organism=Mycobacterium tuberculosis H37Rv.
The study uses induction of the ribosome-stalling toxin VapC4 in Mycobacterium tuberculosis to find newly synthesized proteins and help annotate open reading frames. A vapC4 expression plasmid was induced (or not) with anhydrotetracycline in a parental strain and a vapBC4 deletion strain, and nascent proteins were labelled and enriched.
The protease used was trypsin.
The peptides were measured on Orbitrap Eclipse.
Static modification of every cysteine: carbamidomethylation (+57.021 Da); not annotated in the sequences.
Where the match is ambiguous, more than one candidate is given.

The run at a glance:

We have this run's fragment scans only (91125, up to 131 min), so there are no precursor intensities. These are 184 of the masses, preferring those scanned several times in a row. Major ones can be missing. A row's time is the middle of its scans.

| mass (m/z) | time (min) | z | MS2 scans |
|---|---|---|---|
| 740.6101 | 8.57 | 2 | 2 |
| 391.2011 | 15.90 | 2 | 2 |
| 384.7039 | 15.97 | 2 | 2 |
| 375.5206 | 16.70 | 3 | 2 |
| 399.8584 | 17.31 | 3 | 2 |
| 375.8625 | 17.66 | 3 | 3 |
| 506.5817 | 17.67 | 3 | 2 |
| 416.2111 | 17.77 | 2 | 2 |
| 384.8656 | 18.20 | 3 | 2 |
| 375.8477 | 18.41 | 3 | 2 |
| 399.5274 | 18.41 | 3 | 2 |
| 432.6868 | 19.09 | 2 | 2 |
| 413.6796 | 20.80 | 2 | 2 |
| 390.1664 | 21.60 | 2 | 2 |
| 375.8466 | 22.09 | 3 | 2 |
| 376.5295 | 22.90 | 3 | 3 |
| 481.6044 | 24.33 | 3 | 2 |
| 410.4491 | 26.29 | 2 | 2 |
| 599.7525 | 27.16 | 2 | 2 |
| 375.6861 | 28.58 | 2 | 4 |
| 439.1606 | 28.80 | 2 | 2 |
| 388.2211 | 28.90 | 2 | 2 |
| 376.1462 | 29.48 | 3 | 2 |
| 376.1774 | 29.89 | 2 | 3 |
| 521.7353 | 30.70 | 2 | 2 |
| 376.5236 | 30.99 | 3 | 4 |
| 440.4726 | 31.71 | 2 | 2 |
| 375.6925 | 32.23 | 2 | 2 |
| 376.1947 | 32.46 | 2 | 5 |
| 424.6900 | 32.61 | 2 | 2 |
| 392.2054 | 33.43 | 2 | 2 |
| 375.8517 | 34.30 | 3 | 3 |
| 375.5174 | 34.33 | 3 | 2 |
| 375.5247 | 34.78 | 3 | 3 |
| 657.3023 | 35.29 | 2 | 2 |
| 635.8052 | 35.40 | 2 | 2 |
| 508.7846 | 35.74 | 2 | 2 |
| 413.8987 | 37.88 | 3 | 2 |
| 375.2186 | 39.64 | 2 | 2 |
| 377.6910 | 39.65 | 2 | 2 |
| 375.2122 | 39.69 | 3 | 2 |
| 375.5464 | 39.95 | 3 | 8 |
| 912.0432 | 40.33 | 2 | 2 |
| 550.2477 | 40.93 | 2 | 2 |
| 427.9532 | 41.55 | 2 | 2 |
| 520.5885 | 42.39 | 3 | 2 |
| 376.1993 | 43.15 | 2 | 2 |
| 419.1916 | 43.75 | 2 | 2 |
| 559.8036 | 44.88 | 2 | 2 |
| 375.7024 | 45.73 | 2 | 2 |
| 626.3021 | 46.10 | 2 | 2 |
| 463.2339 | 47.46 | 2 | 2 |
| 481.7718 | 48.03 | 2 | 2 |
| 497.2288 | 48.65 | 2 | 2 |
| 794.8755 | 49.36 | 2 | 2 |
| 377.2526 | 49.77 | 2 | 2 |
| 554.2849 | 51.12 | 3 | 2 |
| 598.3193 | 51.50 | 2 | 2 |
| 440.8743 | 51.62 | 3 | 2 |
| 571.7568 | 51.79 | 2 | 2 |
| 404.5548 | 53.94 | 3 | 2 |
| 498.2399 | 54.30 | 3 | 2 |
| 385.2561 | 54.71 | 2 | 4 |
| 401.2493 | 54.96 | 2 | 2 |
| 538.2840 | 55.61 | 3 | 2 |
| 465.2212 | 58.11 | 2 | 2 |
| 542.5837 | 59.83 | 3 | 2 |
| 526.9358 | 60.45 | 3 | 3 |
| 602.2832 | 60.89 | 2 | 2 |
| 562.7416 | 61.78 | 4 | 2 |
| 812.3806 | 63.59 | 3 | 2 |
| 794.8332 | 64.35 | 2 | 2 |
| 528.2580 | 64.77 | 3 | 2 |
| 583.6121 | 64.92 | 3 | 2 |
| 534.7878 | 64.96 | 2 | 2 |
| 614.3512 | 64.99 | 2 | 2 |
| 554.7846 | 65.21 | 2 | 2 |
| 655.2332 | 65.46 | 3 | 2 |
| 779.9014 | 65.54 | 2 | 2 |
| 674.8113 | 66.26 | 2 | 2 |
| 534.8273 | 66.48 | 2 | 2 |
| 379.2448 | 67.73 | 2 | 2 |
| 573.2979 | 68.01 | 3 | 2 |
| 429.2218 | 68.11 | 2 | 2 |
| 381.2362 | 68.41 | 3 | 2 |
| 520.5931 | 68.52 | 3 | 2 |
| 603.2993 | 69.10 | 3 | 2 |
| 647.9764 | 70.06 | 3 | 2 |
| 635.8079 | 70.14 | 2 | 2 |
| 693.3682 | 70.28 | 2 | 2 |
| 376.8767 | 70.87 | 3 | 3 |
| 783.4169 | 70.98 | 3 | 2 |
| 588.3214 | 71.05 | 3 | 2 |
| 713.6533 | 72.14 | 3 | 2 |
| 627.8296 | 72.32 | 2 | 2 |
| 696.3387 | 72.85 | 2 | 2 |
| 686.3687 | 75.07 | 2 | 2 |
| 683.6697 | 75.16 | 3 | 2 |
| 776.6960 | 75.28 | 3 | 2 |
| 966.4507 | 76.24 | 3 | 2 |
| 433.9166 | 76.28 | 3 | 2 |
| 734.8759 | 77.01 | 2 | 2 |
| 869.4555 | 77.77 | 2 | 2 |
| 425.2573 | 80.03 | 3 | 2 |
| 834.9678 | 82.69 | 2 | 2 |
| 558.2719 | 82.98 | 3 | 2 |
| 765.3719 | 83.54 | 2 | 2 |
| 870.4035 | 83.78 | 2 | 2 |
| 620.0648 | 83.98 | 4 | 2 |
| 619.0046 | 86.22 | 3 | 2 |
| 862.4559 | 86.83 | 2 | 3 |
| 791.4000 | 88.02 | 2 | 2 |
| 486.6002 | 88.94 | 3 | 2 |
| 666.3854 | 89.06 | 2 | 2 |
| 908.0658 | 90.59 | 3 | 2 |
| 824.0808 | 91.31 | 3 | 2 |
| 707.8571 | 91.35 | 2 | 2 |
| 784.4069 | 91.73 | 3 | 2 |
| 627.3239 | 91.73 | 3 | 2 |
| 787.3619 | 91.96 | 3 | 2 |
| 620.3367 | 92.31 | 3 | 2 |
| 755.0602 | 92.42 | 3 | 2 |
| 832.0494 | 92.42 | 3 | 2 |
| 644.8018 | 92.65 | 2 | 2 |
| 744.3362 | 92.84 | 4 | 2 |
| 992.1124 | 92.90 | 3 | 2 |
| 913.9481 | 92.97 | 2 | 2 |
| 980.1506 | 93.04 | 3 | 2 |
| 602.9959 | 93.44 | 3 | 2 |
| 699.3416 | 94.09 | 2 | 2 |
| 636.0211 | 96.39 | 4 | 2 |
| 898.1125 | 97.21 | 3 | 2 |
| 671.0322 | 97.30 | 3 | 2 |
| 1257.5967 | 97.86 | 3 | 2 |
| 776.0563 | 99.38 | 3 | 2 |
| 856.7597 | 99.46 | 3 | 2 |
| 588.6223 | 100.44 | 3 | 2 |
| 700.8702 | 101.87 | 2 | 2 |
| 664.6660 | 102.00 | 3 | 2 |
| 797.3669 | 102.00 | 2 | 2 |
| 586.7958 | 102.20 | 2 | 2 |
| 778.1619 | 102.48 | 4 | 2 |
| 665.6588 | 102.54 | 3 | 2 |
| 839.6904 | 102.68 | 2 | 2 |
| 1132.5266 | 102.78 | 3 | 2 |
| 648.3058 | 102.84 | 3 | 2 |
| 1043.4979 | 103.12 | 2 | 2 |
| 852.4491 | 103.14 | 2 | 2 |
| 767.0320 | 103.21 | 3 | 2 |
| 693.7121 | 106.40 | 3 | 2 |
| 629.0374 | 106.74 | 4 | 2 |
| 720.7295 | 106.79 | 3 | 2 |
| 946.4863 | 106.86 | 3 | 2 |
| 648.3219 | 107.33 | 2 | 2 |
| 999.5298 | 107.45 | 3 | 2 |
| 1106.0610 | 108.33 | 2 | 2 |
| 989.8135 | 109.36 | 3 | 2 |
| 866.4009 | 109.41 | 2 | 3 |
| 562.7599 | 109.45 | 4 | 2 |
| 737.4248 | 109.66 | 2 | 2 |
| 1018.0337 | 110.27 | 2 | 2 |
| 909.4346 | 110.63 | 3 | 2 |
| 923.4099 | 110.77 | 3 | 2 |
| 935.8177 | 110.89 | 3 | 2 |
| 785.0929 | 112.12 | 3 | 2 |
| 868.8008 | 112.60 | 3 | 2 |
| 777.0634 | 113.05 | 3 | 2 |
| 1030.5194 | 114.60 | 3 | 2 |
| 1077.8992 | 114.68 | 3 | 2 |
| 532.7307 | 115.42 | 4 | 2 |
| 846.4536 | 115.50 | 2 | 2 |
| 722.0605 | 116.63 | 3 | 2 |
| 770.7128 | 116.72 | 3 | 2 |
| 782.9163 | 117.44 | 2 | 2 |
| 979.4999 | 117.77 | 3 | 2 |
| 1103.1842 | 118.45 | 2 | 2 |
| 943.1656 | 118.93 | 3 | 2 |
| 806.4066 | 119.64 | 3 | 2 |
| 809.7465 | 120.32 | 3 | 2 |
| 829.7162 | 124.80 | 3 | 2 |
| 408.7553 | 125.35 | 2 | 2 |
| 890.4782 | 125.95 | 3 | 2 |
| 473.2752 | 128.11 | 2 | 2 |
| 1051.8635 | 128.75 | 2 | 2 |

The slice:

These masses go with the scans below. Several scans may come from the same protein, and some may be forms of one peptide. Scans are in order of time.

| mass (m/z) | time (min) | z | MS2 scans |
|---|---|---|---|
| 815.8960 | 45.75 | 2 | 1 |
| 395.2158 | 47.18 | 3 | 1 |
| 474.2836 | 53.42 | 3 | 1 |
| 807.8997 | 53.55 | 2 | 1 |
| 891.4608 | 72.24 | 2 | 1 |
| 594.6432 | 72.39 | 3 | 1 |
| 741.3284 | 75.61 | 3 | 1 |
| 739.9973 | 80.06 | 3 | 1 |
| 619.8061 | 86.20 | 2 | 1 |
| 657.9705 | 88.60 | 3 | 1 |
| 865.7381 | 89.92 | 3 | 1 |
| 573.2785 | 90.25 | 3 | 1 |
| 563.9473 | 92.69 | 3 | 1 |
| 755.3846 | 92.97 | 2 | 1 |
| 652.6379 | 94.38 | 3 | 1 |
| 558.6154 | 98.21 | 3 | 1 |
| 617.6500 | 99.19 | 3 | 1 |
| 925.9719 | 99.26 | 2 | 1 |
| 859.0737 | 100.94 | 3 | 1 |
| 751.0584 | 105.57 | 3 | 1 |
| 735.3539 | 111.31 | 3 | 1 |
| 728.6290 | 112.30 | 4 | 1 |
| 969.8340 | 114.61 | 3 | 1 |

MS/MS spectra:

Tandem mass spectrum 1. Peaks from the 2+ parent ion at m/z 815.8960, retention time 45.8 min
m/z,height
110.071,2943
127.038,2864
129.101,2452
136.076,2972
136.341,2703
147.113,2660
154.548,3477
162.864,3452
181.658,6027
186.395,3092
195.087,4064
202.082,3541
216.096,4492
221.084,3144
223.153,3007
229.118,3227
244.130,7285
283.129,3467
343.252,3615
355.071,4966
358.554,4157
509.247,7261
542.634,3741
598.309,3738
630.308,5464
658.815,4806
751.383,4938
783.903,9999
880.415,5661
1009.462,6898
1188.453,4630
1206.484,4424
Peaks accounted for: 110.071 -> imm H, 129.101 -> y1-H2O+, 147.113 -> y1+, 216.096 -> b2+, 509.247 -> b5+, 598.309 -> y13-CH4SO++, 630.308 -> y13++, 658.815 -> y14++, 751.383 -> b7+, 880.415 -> y10+, 1009.462 -> y11+
Putative IDs:
1. TNVGHLESAAGAASM[+15.9949]AK - 90%
Source protein: Polyketide synthase Pks13 (pks13, I6X8D2)

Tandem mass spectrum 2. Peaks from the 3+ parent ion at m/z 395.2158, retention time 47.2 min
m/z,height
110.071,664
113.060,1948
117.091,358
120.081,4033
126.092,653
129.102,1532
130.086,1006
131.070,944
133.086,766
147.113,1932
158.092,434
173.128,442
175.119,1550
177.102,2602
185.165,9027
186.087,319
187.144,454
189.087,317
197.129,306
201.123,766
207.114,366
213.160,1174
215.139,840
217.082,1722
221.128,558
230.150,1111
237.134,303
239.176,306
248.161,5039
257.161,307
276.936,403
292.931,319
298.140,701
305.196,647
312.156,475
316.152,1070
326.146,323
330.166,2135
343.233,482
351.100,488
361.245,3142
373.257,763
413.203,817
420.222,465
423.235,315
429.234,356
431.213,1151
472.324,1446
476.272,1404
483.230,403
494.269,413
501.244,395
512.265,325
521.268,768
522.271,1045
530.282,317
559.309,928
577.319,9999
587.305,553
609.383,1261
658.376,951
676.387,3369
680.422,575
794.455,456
Peaks accounted for: 110.071 -> imm H, 120.081 -> imm F, 158.092 -> y1-NH3+, 175.119 -> y1+, 177.102 -> a2+, 257.161 -> y2-NH3+, 305.196 -> y5++, 373.257 -> y3+, 472.324 -> y4+, 609.383 -> y5+, 680.422 -> y6+
Putative IDs:
1. GFGGANAHVVVR - 95%
Source protein: Polyketide synthase Pks13 (pks13, I6X8D2)

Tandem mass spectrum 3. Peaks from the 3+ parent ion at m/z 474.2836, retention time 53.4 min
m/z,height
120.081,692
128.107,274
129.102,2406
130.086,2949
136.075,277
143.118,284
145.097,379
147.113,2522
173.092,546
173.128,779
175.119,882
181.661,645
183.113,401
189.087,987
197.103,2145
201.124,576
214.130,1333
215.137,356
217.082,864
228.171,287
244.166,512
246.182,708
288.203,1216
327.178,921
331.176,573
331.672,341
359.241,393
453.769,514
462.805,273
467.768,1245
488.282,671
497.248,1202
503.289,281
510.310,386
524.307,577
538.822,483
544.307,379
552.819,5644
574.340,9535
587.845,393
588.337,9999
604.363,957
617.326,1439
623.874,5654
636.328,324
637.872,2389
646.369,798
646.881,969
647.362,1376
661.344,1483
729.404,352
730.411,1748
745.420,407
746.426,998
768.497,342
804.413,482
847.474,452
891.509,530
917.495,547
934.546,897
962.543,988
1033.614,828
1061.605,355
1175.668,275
Peaks accounted for: 129.102 -> y1-H2O+, 130.086 -> y1-NH3+, 147.113 -> y1+, 197.103 -> b2-NH3+, 214.130 -> b2+, 228.171 -> y2-H2O+, 244.166 -> y5++, 246.182 -> y2+, 327.178 -> b6++, 462.805 -> y9++, 467.768 -> b9++, 497.248 -> b5+, 524.307 -> b10++, 544.307 -> b11-NH3++, 552.819 -> b11++, 588.337 -> b12++, 604.363 -> y12++, 636.328 -> b6-NH3+, 637.872 -> b13++, 768.497 -> y8+, 804.413 -> b8-NH3+, 917.495 -> b9-NH3+, 1175.668 -> b12+
Putative IDs:
1. GRPADRPALLGAVK - 99%
Source protein: Polyketide synthase Pks13 (pks13, I6X8D2)
Apparently also in the isolation window: SEIEEALR (2+), giving 175.119 -> y1+, 217.082 -> b2+, 288.203 -> y2+, 359.241 -> y3+, 488.282 -> y4+, 617.326 -> y5+, 730.411 -> y6+

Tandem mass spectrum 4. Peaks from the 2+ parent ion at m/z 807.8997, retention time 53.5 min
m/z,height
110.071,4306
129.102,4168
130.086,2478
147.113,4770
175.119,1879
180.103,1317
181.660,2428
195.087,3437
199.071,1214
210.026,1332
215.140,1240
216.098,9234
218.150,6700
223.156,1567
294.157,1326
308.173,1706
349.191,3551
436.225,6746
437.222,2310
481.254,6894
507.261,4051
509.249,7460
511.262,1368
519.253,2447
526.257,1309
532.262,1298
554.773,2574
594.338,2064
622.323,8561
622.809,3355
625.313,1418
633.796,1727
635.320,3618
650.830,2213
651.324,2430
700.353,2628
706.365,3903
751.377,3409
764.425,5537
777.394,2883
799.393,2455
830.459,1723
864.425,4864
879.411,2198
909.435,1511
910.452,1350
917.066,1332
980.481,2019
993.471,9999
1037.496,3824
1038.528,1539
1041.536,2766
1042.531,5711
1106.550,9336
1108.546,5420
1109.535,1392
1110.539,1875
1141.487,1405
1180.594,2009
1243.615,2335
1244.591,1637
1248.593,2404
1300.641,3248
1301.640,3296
Relative to scan 1, this peptide measures about 15.99 Da lighter. The peaks in common include scan 1's b2+, b5+, b7+ and y1+. Shifted by that mass, divided by the ion's charge: scan 1's y10+ to 864.425, y11+ to 993.471, y14++ to 650.830.
Peaks accounted for: 110.071 -> imm H, 129.102 -> y1-H2O+, 130.086 -> y1-NH3+, 147.113 -> y1+, 195.087 -> GH internal, 199.071 -> b2-NH3+, 216.098 -> b2+, 218.150 -> y2+, 294.157 -> VGH internal, 308.173 -> GHL internal, 349.191 -> y3+, 436.225 -> y4+, 481.254 -> a5+, 507.261 -> y5+, 509.249 -> b5+, 519.253 -> b11++, 554.773 -> b12++, 594.338 -> a6+, 622.323 -> b6+, 633.796 -> b14++, 635.320 -> y7+, 650.830 -> y14++, 700.353 -> y15++, 706.365 -> y8+, 751.377 -> b7+, 777.394 -> y9+, 799.393 -> parent-NH3++, 864.425 -> y10+, 909.435 -> b9+, 980.481 -> b10+, 993.471 -> y11+, 1037.496 -> b11+, 1106.550 -> y12+, 1108.546 -> b12+, 1243.615 -> y13+, 1248.593 -> b14-H2O+, 1300.641 -> y14+, 1301.640 -> y14+ isotope
Putative IDs:
1. TNVGHLESAAGAASMAK - 99%
Source protein: Polyketide synthase Pks13 (pks13, I6X8D2)

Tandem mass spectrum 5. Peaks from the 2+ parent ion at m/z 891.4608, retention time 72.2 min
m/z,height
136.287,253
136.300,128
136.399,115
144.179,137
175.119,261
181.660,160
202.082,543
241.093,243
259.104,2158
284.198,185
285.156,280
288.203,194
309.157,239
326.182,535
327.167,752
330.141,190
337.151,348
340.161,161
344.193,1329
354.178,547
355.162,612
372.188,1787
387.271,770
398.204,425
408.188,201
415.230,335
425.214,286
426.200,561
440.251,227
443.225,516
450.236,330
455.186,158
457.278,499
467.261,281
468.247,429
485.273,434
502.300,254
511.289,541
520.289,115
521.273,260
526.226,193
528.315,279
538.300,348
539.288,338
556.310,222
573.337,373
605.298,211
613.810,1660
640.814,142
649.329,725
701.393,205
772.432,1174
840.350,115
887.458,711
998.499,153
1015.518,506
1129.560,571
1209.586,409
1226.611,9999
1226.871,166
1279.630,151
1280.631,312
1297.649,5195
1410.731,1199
Peaks accounted for: 175.119 -> y1+, 202.082 -> b2+, 241.093 -> b3-H2O+, 259.104 -> b3+, 284.198 -> GLI internal, 285.156 -> NGL internal, 288.203 -> y2+, 340.161 -> PNQ internal, 344.193 -> a4+, 354.178 -> b4-H2O+, 355.162 -> b4-NH3+, 372.188 -> b4+, 387.271 -> y3+, 455.186 -> PNQD internal, 457.278 -> a5+, 467.261 -> b5-H2O+, 468.247 -> b5-NH3+, 485.273 -> b5+, 502.300 -> y4+, 526.226 -> PNQDA internal, 528.315 -> a6+, 538.300 -> b6-H2O+, 539.288 -> b6-NH3+, 556.310 -> b6+, 573.337 -> y5+, 605.298 -> y11-NH3++, 613.810 -> y11++, 640.814 -> y12-NH3++, 649.329 -> y12++, 701.393 -> y6+, 772.432 -> y7+, 887.458 -> y8+, 998.499 -> y9-NH3+, 1015.518 -> y9+, 1129.560 -> y10+, 1209.586 -> b12+, 1226.611 -> y11+, 1279.630 -> y12-H2O+, 1280.631 -> b13+, 1297.649 -> y12+, 1410.731 -> y13+
Putative IDs:
1. SNGLIAPNQDAQADVLR - 99%
Source protein: Polyketide synthase Pks13 (pks13, I6X8D2)

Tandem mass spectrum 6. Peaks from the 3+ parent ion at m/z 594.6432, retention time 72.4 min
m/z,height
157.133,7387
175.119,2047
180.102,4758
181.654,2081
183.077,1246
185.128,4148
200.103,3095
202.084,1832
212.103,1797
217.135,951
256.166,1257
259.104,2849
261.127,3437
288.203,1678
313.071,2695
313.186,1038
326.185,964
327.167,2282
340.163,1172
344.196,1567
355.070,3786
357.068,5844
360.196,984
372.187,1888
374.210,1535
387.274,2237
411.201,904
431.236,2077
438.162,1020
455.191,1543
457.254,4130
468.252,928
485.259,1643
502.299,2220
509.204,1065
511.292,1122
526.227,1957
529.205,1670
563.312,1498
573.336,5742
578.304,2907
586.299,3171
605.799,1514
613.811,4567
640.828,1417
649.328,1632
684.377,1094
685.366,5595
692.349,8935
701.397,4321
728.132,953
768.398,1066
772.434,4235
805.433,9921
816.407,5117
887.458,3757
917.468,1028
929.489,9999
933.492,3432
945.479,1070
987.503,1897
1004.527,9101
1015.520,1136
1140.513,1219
The same neutral mass as scan 5, in a different charge state and at about the same time. The peaks in common include scan 5's y4+, y5+, y6+, y7+, y8+, y9+, y11++ and y12++.
Peaks accounted for: 175.119 -> y1+, 202.084 -> b2+, 259.104 -> b3+, 288.203 -> y2+, 340.163 -> PNQ internal, 344.196 -> a4+, 372.187 -> b4+, 387.274 -> y3+, 411.201 -> APNQ internal, 455.191 -> PNQD internal, 468.252 -> b5-NH3+, 502.299 -> y4+, 526.227 -> PNQDA internal, 573.336 -> y5+, 613.811 -> y11++, 649.328 -> y12++, 684.377 -> y6-NH3+, 701.397 -> y6+, 772.434 -> y7+, 887.458 -> y8+, 1015.520 -> y9+
Putative IDs:
1. SNGLIAPNQDAQADVLR - 99%
Source protein: Polyketide synthase Pks13 (pks13, I6X8D2)
Apparently also in the isolation window: AIAQLNFANAR (2+), giving 185.128 -> b2+, 256.166 -> b3+, 431.236 -> y4+, 578.304 -> y5+, 692.349 -> y6+, 805.433 -> y7+, 933.492 -> y8+, 1004.527 -> y9+

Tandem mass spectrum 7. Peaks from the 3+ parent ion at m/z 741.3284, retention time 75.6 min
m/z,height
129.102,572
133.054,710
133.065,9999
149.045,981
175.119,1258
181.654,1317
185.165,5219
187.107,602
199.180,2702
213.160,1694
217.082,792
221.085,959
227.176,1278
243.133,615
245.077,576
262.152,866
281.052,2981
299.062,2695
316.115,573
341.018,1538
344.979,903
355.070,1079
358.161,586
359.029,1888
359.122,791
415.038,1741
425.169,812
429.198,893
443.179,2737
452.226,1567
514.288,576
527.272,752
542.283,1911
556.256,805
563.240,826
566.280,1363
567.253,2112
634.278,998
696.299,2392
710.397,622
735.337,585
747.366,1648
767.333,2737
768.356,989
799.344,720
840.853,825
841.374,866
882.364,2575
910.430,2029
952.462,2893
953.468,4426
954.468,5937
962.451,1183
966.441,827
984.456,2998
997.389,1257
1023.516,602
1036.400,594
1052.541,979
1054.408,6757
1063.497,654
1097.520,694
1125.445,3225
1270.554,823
Peaks accounted for: 175.119 -> y1+, 199.180 -> a2+, 227.176 -> b2+, 262.152 -> y2+, 316.115 -> EGE internal, 359.122 -> AGDD internal, 429.198 -> IEGE internal, 443.179 -> PETD internal, 452.226 -> y3+, 514.288 -> a5+, 542.283 -> b5+, 567.253 -> y4+, 696.299 -> y5+, 767.333 -> y6+, 840.853 -> y15++, 882.364 -> y7+, 966.441 -> b9-H2O+, 984.456 -> b9+, 997.389 -> y8+, 1036.400 -> y9-H2O+, 1054.408 -> y9+, 1125.445 -> y10+
Putative IDs:
1. IIEGEPETDLAGDDAEDW[+3.9949]SR - 90%
Source protein: Polyketide synthase Pks13 (pks13, I6X8D2)

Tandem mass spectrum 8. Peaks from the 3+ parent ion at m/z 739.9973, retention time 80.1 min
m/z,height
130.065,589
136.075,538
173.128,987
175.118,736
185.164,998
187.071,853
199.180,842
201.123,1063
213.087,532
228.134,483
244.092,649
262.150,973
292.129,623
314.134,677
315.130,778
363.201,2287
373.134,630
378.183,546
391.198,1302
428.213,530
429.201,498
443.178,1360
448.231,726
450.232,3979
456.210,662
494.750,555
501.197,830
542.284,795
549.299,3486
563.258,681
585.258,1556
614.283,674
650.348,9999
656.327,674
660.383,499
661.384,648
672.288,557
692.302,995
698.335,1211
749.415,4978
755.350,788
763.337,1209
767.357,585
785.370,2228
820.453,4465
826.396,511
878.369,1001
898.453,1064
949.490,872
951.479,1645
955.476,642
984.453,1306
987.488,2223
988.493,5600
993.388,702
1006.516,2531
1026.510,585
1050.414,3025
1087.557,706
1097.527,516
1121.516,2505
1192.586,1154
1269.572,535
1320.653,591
Relative to scan 7, this peptide measures about 3.99 Da lighter. Recurring here: scan 7's b5+, b9+, y1+ and y2+. Moved by the same mass: scan 7's y3+ to 448.231, y4+ to 563.258, y5+ to 692.302, y6+ to 763.337, y7+ to 878.369.
Peaks accounted for: 175.118 -> y1+, 199.180 -> a2+, 262.150 -> y2+, 448.231 -> y3+, 542.284 -> b5+, 563.258 -> y4+, 692.302 -> y5+, 763.337 -> y6+, 878.369 -> y7+, 984.453 -> b9+, 993.388 -> y8+, 1050.414 -> y9+, 1097.527 -> b10+
Putative IDs:
1. IIEGEPETDLAGDDAEDWSR - 99%
Source protein: Polyketide synthase Pks13 (pks13, I6X8D2)
Apparently also in the isolation window: LSPDTAAEIGAADGEAVTVSTSR (3+), giving 201.123 -> b2+, 363.201 -> y3+, 450.232 -> y4+, 549.299 -> y5+, 650.348 -> y6+, 656.327 -> b7+, 749.415 -> y7+, 785.370 -> b8+, 820.453 -> y8+, 898.453 -> b9+, 949.490 -> y9+, 955.476 -> b10+, 1006.516 -> y10+, 1026.510 -> b11+, 1192.586 -> y12+

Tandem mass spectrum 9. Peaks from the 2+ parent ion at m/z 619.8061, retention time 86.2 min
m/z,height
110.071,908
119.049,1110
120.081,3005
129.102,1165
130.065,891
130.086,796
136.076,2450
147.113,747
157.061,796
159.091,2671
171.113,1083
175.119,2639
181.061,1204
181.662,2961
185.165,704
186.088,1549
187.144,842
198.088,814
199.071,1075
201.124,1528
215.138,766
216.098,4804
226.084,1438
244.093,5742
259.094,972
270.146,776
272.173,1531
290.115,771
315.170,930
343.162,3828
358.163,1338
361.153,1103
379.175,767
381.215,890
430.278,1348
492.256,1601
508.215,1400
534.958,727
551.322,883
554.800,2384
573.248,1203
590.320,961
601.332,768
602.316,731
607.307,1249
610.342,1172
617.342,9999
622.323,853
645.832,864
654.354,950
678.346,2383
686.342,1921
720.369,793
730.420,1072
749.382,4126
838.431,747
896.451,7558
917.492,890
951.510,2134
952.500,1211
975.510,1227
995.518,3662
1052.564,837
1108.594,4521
Peaks accounted for: 120.081 -> imm F, 129.102 -> y1-H2O+, 130.086 -> y1-NH3+, 147.113 -> y1+, 159.091 -> imm W, 216.098 -> a2+, 226.084 -> b2-H2O+, 244.093 -> b2+, 315.170 -> a3+, 343.162 -> b3+, 361.153 -> AAW[+31.9898] internal, 508.215 -> FAAW[+31.9898] internal, 607.307 -> y4+, 678.346 -> y5+, 749.382 -> y6+, 896.451 -> y7+, 995.518 -> y8+
Putative IDs:
1. NEVFAAW[+31.9898]IEK - 85%
Source protein: Polyketide synthase Pks13 (pks13, I6X8D2)

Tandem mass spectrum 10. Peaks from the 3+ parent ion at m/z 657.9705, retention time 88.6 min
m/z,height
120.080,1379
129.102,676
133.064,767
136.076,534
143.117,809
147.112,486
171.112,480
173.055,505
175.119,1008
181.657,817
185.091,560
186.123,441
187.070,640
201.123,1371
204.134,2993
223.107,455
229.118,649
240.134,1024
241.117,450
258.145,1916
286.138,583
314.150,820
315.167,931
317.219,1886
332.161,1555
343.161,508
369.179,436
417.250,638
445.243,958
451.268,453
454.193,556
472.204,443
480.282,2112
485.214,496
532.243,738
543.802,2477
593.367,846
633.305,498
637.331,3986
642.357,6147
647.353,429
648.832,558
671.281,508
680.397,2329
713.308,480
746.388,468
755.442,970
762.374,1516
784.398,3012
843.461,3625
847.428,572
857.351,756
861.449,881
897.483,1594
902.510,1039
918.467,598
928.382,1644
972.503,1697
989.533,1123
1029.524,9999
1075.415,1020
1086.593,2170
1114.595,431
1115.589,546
Peaks accounted for: 120.080 -> imm F, 136.076 -> imm Y, 175.119 -> y1+, 451.268 -> y3+, 485.214 -> b4+, 637.331 -> y5+, 671.281 -> b6+, 784.398 -> y6+, 857.351 -> b8+, 897.483 -> y7+, 928.382 -> b9+, 1075.415 -> b10+
Putative IDs:
1. SHLM[+15.9949]GEGEAM[+15.9949]LFGEYIR - 99%
Source protein: Polyketide synthase Pks13 (pks13, I6X8D2)

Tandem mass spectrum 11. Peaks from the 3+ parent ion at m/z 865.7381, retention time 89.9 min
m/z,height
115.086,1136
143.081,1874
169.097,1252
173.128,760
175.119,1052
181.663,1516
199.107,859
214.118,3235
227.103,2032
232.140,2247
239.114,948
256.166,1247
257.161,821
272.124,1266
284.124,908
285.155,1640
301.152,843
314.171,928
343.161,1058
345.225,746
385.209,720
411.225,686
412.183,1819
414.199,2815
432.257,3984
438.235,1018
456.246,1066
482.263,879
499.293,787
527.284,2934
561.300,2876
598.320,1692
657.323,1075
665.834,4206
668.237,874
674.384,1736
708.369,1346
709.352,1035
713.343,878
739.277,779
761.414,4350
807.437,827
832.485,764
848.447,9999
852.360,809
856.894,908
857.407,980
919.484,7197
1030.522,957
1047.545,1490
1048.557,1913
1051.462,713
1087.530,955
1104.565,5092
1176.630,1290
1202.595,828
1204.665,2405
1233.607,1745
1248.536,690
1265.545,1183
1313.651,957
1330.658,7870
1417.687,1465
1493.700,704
Peaks accounted for: 115.086 -> a2+, 143.081 -> b2+, 175.119 -> y1+, 199.107 -> PE-CO internal, 214.118 -> b3+, 227.103 -> PE internal, 232.140 -> y2+, 257.161 -> a4+, 272.124 -> AAE internal, 284.124 -> PEG internal, 285.155 -> b4+, 314.171 -> AEL internal, 343.161 -> AAAE internal, 345.225 -> y3+, 385.209 -> AAEL internal, 412.183 -> PEGQ internal, 414.199 -> b5+, 432.257 -> y4+, 527.284 -> b6+, 561.300 -> y5+, 598.320 -> b7+, 657.323 -> y13-NH3++, 665.834 -> y13++, 674.384 -> y6+, 709.352 -> y14++, 713.343 -> b8+, 761.414 -> y7+, 848.447 -> y8+, 919.484 -> y9+, 1030.522 -> y10-NH3+, 1047.545 -> y10+, 1048.557 -> y10+ isotope, 1087.530 -> y11-NH3+, 1104.565 -> y11+, 1233.607 -> y12+, 1265.545 -> b12+, 1330.658 -> y13+, 1417.687 -> y14+
Putative IDs:
1. AAAAELADW[+3.9949]M[+15.9949]QSPEGQASSLESIGR - 90%
Source protein: Polyketide synthase Pks13 (pks13, I6X8D2)

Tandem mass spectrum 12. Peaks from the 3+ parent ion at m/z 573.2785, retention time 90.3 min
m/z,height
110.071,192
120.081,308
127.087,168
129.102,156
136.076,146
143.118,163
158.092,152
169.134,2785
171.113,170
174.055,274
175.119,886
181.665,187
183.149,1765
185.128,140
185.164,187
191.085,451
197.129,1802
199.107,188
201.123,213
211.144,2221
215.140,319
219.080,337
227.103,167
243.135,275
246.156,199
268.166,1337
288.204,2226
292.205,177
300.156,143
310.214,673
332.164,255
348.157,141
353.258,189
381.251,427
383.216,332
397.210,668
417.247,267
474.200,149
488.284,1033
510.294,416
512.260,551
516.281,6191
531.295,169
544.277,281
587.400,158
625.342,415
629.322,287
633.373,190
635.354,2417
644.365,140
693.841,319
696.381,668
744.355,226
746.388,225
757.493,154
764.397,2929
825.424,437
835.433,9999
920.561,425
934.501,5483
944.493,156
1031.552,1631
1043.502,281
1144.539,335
Peaks accounted for: 110.071 -> imm H, 158.092 -> y1-NH3+, 175.119 -> y1+, 191.085 -> a2+, 219.080 -> b2+, 246.156 -> y2+, 268.166 -> b3-CH4SO+, 332.164 -> b3+, 383.216 -> y3+, 397.210 -> b4-CH4SO+, 510.294 -> b5-CH4SO+, 512.260 -> y4+, 625.342 -> y5+, 629.322 -> y10++, 693.841 -> y11++, 696.381 -> y6+, 825.424 -> y7+, 1043.502 -> y8+, 1144.539 -> y9+
Putative IDs:
1. M[+15.9949]ALELTW[+31.9898]EALEHAR - 40%
Source protein: Polyketide synthase Pks13 (pks13, I6X8D2), if the peptide is right

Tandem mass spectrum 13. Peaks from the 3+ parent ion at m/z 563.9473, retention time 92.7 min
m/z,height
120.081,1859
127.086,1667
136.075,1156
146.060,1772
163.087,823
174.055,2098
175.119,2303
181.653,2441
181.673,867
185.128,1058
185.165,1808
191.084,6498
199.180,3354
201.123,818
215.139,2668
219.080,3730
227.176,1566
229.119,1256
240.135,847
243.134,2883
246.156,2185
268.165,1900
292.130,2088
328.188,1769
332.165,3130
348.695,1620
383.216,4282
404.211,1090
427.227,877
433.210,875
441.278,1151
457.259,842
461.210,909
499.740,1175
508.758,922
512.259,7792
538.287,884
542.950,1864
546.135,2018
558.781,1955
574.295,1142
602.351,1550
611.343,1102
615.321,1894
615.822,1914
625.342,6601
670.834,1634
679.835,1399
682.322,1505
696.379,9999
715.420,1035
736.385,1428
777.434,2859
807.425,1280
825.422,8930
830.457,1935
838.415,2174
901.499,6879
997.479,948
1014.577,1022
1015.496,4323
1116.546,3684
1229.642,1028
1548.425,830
Peaks accounted for: 175.119 -> y1+, 185.128 -> AL internal, 191.084 -> a2+, 215.139 -> LT internal, 219.080 -> b2+, 243.134 -> LE internal, 246.156 -> y2+, 268.165 -> b3-CH4SO+, 292.130 -> TW[+3.9949] internal, 332.165 -> b3+, 348.695 -> y6++, 383.216 -> y3+, 404.211 -> y7-H2O++, 433.210 -> a4+, 461.210 -> b4+, 499.740 -> y8-NH3++, 512.259 -> y4+, 558.781 -> y9++, 574.295 -> b5+, 611.343 -> b6-CH4SO+, 615.321 -> y10++, 615.822 -> y10++ isotope, 625.342 -> y5+, 670.834 -> y11-H2O++, 679.835 -> y11++, 696.379 -> y6+, 736.385 -> y12++, 807.425 -> y7-H2O+, 825.422 -> y7+, 997.479 -> y8-H2O+, 1015.496 -> y8+, 1116.546 -> y9+, 1229.642 -> y10+
Putative IDs:
1. M[+15.9949]ALELTW[+3.9949]EALEHAR - 90%
Source protein: Polyketide synthase Pks13 (pks13, I6X8D2)

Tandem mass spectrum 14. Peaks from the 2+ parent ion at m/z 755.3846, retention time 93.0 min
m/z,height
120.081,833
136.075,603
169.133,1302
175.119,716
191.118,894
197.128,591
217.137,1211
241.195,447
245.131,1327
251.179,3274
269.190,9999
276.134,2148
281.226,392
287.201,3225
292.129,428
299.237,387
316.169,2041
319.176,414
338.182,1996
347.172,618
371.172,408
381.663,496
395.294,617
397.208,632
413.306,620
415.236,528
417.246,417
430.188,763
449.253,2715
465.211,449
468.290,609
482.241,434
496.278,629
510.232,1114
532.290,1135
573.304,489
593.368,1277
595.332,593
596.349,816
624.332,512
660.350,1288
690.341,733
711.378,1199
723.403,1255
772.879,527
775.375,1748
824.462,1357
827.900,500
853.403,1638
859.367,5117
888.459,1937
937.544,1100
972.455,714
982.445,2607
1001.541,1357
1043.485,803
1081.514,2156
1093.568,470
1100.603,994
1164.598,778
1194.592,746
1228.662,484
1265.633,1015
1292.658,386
Peaks accounted for: 136.075 -> imm Y, 175.119 -> y1+, 217.137 -> a2+, 245.131 -> b2+, 316.169 -> b3+, 417.246 -> y3+, 690.341 -> y6+, 853.403 -> y7+, 982.445 -> y8+, 1081.514 -> y9+, 1194.592 -> y10+, 1265.633 -> y11+
Putative IDs:
1. LMALVEYSADEIR - 99%
Source protein: Polyketide synthase Pks13 (pks13, I6X8D2)
Apparently also in the isolation window: AFGAYLIDQPLM[+15.9949]R (2+), giving 276.134 -> b3+, 347.172 -> b4+, 510.232 -> b5+, 532.290 -> y4+, 660.350 -> y5+, 775.375 -> y6+, 888.459 -> y7+, 1001.541 -> y8+, 1164.598 -> y9+, 1292.658 -> y11+

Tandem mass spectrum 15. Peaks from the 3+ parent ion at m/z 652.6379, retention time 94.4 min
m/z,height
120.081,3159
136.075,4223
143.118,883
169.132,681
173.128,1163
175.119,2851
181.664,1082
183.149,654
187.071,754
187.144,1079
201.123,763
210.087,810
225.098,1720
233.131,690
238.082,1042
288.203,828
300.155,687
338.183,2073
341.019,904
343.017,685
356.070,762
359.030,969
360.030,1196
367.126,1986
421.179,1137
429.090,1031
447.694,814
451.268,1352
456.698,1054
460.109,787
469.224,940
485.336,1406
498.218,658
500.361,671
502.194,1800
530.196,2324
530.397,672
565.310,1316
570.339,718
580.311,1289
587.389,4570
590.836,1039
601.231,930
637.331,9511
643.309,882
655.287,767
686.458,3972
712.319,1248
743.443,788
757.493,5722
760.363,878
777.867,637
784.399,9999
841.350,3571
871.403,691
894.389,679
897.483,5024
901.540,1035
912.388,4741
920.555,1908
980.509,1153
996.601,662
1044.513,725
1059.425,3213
Against scan 10, the neutral mass is about 16.00 Da lighter. Recurring here: scan 10's y1+, y3+, y5+, y6+ and y7+. Shifted by that mass: scan 10's b4+ to 469.224, b6+ to 655.287, b8+ to 841.350, b9+ to 912.388, b10+ to 1059.425.
Peaks accounted for: 120.081 -> imm F, 136.075 -> imm Y, 175.119 -> y1+, 187.071 -> GE internal, 225.098 -> b2+, 288.203 -> y2+, 338.183 -> b3+, 421.179 -> b8++, 447.694 -> b9-H2O++, 451.268 -> y3+, 456.698 -> b9++, 469.224 -> b4+, 580.311 -> y4+, 637.331 -> y5+, 655.287 -> b6+, 784.399 -> y6+, 841.350 -> b8+, 897.483 -> y7+, 912.388 -> b9+, 1044.513 -> y8+, 1059.425 -> b10+
Putative IDs:
1. SHLMGEGEAM[+15.9949]LFGEYIR - 99%
Source protein: Polyketide synthase Pks13 (pks13, I6X8D2)

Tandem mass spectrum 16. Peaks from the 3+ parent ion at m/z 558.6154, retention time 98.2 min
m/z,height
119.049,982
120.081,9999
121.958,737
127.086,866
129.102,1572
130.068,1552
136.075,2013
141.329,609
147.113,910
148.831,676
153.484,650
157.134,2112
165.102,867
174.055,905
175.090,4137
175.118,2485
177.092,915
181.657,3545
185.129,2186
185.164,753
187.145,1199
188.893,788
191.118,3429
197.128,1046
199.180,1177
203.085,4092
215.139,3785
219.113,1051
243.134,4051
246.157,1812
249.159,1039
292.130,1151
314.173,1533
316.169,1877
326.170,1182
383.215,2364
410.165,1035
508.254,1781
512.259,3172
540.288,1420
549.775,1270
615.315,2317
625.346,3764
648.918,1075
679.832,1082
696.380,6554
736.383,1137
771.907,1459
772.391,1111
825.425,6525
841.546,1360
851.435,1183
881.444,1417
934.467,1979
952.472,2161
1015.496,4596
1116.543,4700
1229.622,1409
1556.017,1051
Compared with scan 13, the neutral mass is about 16.00 Da lighter. Shared peaks include scan 13's y6+, y7+, y8+, y9+, y10+, y10++, y11++ and y12++. Moved by the same mass: that scan's b2+ to 203.085, b3+ to 316.169.
Peaks accounted for: 157.134 -> AL-CO internal, 175.090 -> a2+, 175.118 -> y1+, 185.129 -> AL internal, 187.145 -> LT-CO internal, 197.128 -> LT-H2O internal, 203.085 -> b2+, 215.139 -> LT internal, 243.134 -> LE internal, 246.157 -> y2+, 292.130 -> TW[+3.9949] internal, 314.173 -> ALE internal, 316.169 -> b3+, 383.215 -> y3+, 508.254 -> y8++, 512.259 -> y4+, 540.288 -> b5-H2O+, 549.775 -> y9-H2O++, 615.315 -> y10++, 625.346 -> y5+, 679.832 -> y11++, 696.380 -> y6+, 736.383 -> y12++, 771.907 -> y13++, 825.425 -> y7+, 1015.496 -> y8+, 1116.543 -> y9+, 1229.622 -> y10+
Putative IDs:
1. MALELTW[+3.9949]EALEHAR - 90%
Source protein: Polyketide synthase Pks13 (pks13, I6X8D2)

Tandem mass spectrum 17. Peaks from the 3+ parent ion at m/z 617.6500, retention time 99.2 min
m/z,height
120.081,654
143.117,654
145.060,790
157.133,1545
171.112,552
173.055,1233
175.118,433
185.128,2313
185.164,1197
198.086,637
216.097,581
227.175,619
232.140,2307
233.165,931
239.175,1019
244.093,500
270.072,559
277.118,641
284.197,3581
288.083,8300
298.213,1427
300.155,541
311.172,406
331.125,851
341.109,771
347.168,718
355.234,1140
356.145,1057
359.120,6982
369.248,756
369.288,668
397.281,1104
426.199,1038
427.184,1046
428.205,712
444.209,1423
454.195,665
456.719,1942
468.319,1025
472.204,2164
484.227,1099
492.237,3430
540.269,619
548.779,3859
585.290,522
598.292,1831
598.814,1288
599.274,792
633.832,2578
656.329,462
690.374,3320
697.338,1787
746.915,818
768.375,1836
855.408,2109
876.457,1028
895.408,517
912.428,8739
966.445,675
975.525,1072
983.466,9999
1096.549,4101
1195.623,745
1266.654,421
Peaks accounted for: 143.117 -> AV-CO internal, 145.060 -> a2+, 157.133 -> AI-CO internal, 171.112 -> AV internal, 173.055 -> b2+, 175.118 -> y1+, 185.128 -> AI internal, 198.086 -> AGS-H2O internal, 216.097 -> AGS internal, 227.175 -> IL internal, 232.140 -> y2+, 244.093 -> GDA internal, 270.072 -> b3-H2O+, 284.197 -> LAV internal, 288.083 -> b3+, 298.213 -> AIL internal, 300.155 -> DAI internal, 331.125 -> a4+, 341.109 -> b4-H2O+, 347.168 -> y3+, 355.234 -> AVIA internal, 359.120 -> b4+, 369.248 -> AILA internal, 397.281 -> ILAV internal, 428.205 -> y8++, 444.209 -> a5+, 454.195 -> b5-H2O+, 456.719 -> y9++, 472.204 -> b5+, 484.227 -> y4+, 492.237 -> y10++, 540.269 -> y11-NH3++, 548.779 -> y11++, 585.290 -> b6+, 633.832 -> y13++, 656.329 -> b7+, 690.374 -> y14++, 697.338 -> y6+, 746.915 -> y15++, 768.375 -> y7+, 855.408 -> y8+, 895.408 -> y9-NH3+, 912.428 -> y9+, 966.445 -> y10-NH3+, 983.466 -> y10+, 1096.549 -> y11+, 1195.623 -> y12+, 1266.654 -> y13+
Putative IDs:
1. DGDAILAVIAGSAVNHDGR - 99%
Source protein: Polyketide synthase Pks13 (pks13, I6X8D2)

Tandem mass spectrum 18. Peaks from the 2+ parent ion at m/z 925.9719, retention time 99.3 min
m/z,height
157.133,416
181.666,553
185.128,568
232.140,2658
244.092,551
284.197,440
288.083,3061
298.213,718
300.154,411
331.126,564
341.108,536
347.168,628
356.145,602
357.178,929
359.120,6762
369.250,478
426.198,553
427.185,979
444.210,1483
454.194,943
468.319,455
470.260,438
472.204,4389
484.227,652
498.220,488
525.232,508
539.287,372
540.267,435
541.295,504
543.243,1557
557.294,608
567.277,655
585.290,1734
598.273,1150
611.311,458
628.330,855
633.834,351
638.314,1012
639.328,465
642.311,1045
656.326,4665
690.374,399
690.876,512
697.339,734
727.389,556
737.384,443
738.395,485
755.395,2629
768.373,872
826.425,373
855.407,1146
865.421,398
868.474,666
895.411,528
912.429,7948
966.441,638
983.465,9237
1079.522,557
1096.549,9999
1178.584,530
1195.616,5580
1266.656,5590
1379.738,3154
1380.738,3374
Same neutral mass as scan 17, in a different charge state and at about the same time. Shared peaks include scan 17's y8+, y9+, y10+, y11+, y12+, y13+, y13++ and y14++.
Peaks accounted for: 157.133 -> AI-CO internal, 185.128 -> AI internal, 232.140 -> y2+, 244.092 -> GDA internal, 284.197 -> LAV internal, 288.083 -> b3+, 298.213 -> AIL internal, 300.154 -> DAI internal, 331.126 -> a4+, 341.108 -> b4-H2O+, 347.168 -> y3+, 357.178 -> GDAI internal, 359.120 -> b4+, 369.250 -> AILA internal, 444.210 -> a5+, 454.194 -> b5-H2O+, 472.204 -> b5+, 484.227 -> y4+, 540.267 -> y11-NH3++, 557.294 -> a6+, 567.277 -> b6-H2O+, 585.290 -> b6+, 598.273 -> y5+, 628.330 -> a7+, 633.834 -> y13++, 638.314 -> b7-H2O+, 656.326 -> b7+, 690.374 -> y14++, 690.876 -> y14++ isotope, 697.339 -> y6+, 737.384 -> b8-H2O+, 755.395 -> b8+, 768.373 -> y7+, 855.407 -> y8+, 868.474 -> b9+, 895.411 -> y9-NH3+, 912.429 -> y9+, 966.441 -> y10-NH3+, 983.465 -> y10+, 1079.522 -> y11-NH3+, 1096.549 -> y11+, 1178.584 -> y12-NH3+, 1195.616 -> y12+, 1266.656 -> y13+, 1379.738 -> y14+, 1380.738 -> y14+ isotope
Putative IDs:
1. DGDAILAVIAGSAVNHDGR - 99%
Source protein: Polyketide synthase Pks13 (pks13, I6X8D2)

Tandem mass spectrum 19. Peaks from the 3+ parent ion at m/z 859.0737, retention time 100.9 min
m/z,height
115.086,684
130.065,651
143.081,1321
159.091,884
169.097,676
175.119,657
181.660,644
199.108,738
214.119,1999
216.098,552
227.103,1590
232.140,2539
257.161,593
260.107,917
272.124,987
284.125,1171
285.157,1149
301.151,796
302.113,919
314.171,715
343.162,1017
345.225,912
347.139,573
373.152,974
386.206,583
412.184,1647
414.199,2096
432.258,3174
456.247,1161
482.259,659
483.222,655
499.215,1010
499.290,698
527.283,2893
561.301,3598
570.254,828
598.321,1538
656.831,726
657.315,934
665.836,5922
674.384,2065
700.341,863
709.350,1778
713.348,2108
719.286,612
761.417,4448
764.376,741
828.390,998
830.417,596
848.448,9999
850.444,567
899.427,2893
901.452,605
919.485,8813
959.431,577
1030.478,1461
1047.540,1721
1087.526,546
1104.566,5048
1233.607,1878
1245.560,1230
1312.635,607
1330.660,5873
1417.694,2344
Against scan 11, this peptide measures about 19.99 Da lighter. Shared peaks include that scan's y9+, y10+, y11+, y12+, y13+, y13++, y14+ and y14++. Shifted by that mass: scan 11's b12+ to 1245.560.
Peaks accounted for: 115.086 -> a2+, 143.081 -> b2+, 159.091 -> imm W, 175.119 -> y1+, 199.108 -> PE-CO internal, 214.119 -> b3+, 216.098 -> QS internal, 227.103 -> PE internal, 232.140 -> y2+, 257.161 -> a4+, 260.107 -> MQ internal, 272.124 -> AAE internal, 284.125 -> PEG internal, 285.157 -> b4+, 302.113 -> DW internal, 314.171 -> AEL internal, 343.162 -> AAAE internal, 345.225 -> y3+, 347.139 -> MQS internal, 373.152 -> ADW internal, 386.206 -> a5+, 412.184 -> PEGQ internal, 414.199 -> b5+, 432.258 -> y4+, 483.222 -> PEGQA internal, 499.290 -> a6+, 527.283 -> b6+, 561.301 -> y5+, 570.254 -> PEGQAS internal, 598.321 -> b7+, 656.831 -> y13-H2O++, 657.315 -> y13-NH3++, 665.836 -> y13++, 674.384 -> y6+, 700.341 -> y14-H2O++, 709.350 -> y14++, 713.348 -> b8+, 761.417 -> y7+, 764.376 -> y15-H2O++, 848.448 -> y8+, 899.427 -> b9+, 919.485 -> y9+, 1047.540 -> y10+, 1104.566 -> y11+, 1233.607 -> y12+, 1245.560 -> b12+, 1330.660 -> y13+, 1417.694 -> y14+
Putative IDs:
1. AAAAELADWMQSPEGQASSLESIGR - 99%
Source protein: Polyketide synthase Pks13 (pks13, I6X8D2)

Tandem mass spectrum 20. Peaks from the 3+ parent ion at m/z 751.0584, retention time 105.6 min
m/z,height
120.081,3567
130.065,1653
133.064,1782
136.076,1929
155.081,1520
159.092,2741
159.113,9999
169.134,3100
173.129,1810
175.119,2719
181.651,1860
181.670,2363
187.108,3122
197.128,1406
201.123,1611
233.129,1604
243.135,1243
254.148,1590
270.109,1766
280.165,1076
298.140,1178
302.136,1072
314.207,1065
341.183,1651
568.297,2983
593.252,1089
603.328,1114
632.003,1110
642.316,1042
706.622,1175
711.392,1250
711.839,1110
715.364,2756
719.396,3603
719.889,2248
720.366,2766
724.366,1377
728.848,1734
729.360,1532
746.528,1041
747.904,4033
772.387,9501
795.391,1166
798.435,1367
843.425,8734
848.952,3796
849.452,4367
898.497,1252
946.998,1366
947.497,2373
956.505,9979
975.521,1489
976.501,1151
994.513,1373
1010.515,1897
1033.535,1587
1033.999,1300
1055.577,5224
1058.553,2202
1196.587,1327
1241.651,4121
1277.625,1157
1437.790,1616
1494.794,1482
Peaks accounted for: 120.081 -> imm F, 155.081 -> GP internal, 159.092 -> imm W, 159.113 -> a2+, 169.134 -> PV-CO internal, 173.129 -> VT-CO internal, 175.119 -> y1+, 187.108 -> b2+, 197.128 -> PV internal, 201.123 -> VT internal, 254.148 -> GPV internal, 270.109 -> DGP internal, 302.136 -> b3+, 568.297 -> y5+, 715.364 -> y6+, 719.396 -> y13++, 747.904 -> y14++, 772.387 -> y7+, 798.435 -> y15++, 843.425 -> y8+, 848.952 -> y16++, 849.452 -> y16++ isotope, 898.497 -> y17++, 946.998 -> y18++, 947.497 -> y18++ isotope, 956.505 -> y9+, 975.521 -> y19++, 1010.515 -> b11+, 1055.577 -> y10+, 1196.587 -> b12+, 1241.651 -> y11+, 1437.790 -> y13+, 1494.794 -> y14+
Putative IDs:
1. SVDGPVTTGPVWVLAGFGAQHR - 99%
Source protein: Polyketide synthase Pks13 (pks13, I6X8D2)

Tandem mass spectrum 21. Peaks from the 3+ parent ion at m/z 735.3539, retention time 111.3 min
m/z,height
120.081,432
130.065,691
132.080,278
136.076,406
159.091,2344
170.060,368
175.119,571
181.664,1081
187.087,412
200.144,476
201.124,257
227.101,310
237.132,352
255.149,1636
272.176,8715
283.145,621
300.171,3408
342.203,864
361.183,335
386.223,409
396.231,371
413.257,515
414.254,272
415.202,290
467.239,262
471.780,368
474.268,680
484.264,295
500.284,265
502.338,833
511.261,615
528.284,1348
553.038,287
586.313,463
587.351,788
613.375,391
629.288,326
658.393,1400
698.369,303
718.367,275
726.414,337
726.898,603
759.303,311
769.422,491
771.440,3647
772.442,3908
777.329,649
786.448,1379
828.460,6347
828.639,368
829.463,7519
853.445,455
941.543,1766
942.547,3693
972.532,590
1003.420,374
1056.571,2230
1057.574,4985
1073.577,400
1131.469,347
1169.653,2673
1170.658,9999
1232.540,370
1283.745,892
Peaks accounted for: 120.081 -> imm F, 159.091 -> imm W, 175.119 -> y1+, 361.183 -> y3+, 474.268 -> y4+, 528.284 -> y9-H2O++, 587.351 -> y5+, 658.393 -> y6+, 759.303 -> b7-H2O+, 769.422 -> y7-NH3+, 777.329 -> b7+, 786.448 -> y7+, 972.532 -> y8+, 1003.420 -> b9+, 1073.577 -> y9+, 1131.469 -> b10+, 1232.540 -> b11+
Putative IDs:
1. FPGEMNTPEQTWQALLEGR - 90%
Source protein: Polyketide synthase Pks13 (pks13, I6X8D2)
Apparently also in the isolation window: WILDLGPGDILTR (2+), giving 300.171 -> b2+, 413.257 -> b3+, 502.338 -> y4+, 771.440 -> y7+, 828.460 -> y8+, 941.543 -> y9+, 1056.571 -> y10+, 1169.653 -> y11+

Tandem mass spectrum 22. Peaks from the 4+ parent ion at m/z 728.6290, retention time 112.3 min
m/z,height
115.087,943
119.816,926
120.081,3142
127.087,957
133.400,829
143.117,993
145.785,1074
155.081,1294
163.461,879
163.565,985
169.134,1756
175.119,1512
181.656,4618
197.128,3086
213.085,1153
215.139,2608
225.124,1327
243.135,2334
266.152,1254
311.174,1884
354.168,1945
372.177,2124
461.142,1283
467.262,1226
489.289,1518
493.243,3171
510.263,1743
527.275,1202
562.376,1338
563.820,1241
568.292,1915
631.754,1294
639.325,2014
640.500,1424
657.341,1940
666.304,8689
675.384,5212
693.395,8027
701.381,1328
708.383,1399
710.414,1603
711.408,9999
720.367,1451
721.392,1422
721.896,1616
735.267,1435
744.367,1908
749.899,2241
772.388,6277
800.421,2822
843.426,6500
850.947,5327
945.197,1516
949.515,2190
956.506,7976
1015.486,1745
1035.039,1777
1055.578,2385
Against scan 20, this peptide measures about 660.33 Da heavier. The peaks in common include that scan's y1+, y5+, y7+, y9+ and y10+.
Peaks accounted for: 120.081 -> imm F, 175.119 -> y1+, 311.174 -> PNV internal, 493.243 -> b5-NH3+, 510.263 -> b5+, 568.292 -> y5+, 639.325 -> b6-H2O+, 657.341 -> b6+, 721.392 -> y13++, 721.896 -> y13++ isotope, 744.367 -> b7+, 749.899 -> y14++, 772.388 -> y7+, 800.421 -> y15++, 843.426 -> b8+, 850.947 -> y16++, 956.506 -> y9+, 1015.486 -> b10+, 1035.039 -> y20++, 1055.578 -> y10+
Putative IDs:
1. QAPNVFSVDGPVTTGPVW[+3.9949]VLAGFGAQHR - 85%
Source protein: Polyketide synthase Pks13 (pks13, I6X8D2)

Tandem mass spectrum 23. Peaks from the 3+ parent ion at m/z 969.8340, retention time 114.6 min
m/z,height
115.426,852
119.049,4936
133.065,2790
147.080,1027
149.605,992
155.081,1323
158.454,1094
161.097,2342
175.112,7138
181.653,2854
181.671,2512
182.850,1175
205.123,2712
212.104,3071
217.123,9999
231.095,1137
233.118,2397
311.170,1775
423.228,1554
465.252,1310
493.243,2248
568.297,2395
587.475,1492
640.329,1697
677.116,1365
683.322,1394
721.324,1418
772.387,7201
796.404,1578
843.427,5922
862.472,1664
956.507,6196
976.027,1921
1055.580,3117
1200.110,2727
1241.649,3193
Compared with scan 22, the neutral mass is about 4.01 Da lighter. Shared peaks include scan 22's b8+, y5+, y7+, y9+ and y10+.
Peaks accounted for: 311.170 -> PNV internal, 493.243 -> b5-NH3+, 568.297 -> y5+, 772.387 -> y7+, 843.427 -> b8+, 956.507 -> y9+, 1055.580 -> y10+, 1241.649 -> y11+
Putative IDs:
1. QAPNVFSVDGPVTTGPVWVLAGFGAQHR - 60%
Source protein: Polyketide synthase Pks13 (pks13, I6X8D2), if the peptide is right

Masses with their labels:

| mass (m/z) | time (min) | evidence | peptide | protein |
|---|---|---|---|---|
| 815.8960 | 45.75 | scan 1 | TNVGHLESAAGAASM[+15.9949]AK | pks13 |
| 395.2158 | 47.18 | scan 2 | GFGGANAHVVVR | pks13 |
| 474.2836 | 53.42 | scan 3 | GRPADRPALLGAVK | pks13 |
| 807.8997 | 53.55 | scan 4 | TNVGHLESAAGAASMAK | pks13 |
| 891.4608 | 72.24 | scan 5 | SNGLIAPNQDAQADVLR | pks13 |
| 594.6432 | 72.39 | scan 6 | SNGLIAPNQDAQADVLR | pks13 |
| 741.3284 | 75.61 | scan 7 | IIEGEPETDLAGDDAEDW[+3.9949]SR | pks13 |
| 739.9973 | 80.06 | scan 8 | IIEGEPETDLAGDDAEDWSR | pks13 |
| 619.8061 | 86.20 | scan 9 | NEVFAAW[+31.9898]IEK | pks13 |
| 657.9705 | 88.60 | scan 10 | SHLM[+15.9949]GEGEAM[+15.9949]LFGEYIR | pks13 |
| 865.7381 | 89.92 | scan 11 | AAAAELADW[+3.9949]M[+15.9949]QSPEGQASSLESIGR | pks13 |
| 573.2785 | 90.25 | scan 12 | M[+15.9949]ALELTW[+31.9898]EALEHAR (only a guess) | pks13, if the peptide is right |
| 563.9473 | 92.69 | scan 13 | M[+15.9949]ALELTW[+3.9949]EALEHAR | pks13 |
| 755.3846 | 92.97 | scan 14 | LMALVEYSADEIR | pks13 |
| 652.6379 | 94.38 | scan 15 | SHLMGEGEAM[+15.9949]LFGEYIR | pks13 |
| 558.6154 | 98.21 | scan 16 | MALELTW[+3.9949]EALEHAR | pks13 |
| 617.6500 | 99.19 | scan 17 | DGDAILAVIAGSAVNHDGR | pks13 |
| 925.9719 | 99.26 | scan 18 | DGDAILAVIAGSAVNHDGR | pks13 |
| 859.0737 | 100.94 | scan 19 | AAAAELADWMQSPEGQASSLESIGR | pks13 |
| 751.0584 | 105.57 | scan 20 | SVDGPVTTGPVWVLAGFGAQHR | pks13 |
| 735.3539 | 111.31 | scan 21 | FPGEMNTPEQTWQALLEGR | pks13 |
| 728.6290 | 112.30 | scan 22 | QAPNVFSVDGPVTTGPVW[+3.9949]VLAGFGAQHR | pks13 |
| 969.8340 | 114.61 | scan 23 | QAPNVFSVDGPVTTGPVWVLAGFGAQHR (uncertain) | pks13, if the peptide is right |

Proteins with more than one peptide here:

- Scans 1, 2, 3, 4, 5, 6, 7, 8, 9, 10, 11, 13, 14, 15, 16, 17, 18, 19, 20, 21 and 22: 14 peptides of Polyketide synthase Pks13 (pks13, I6X8D2). These scans cover residues 91-110, 128-146, 207-220, 369-404, 445-475, 529-540, 639-663, 697-724, 734-743 and 827-856 of its 1733 residues. Scans 12 and 23 may belong here too.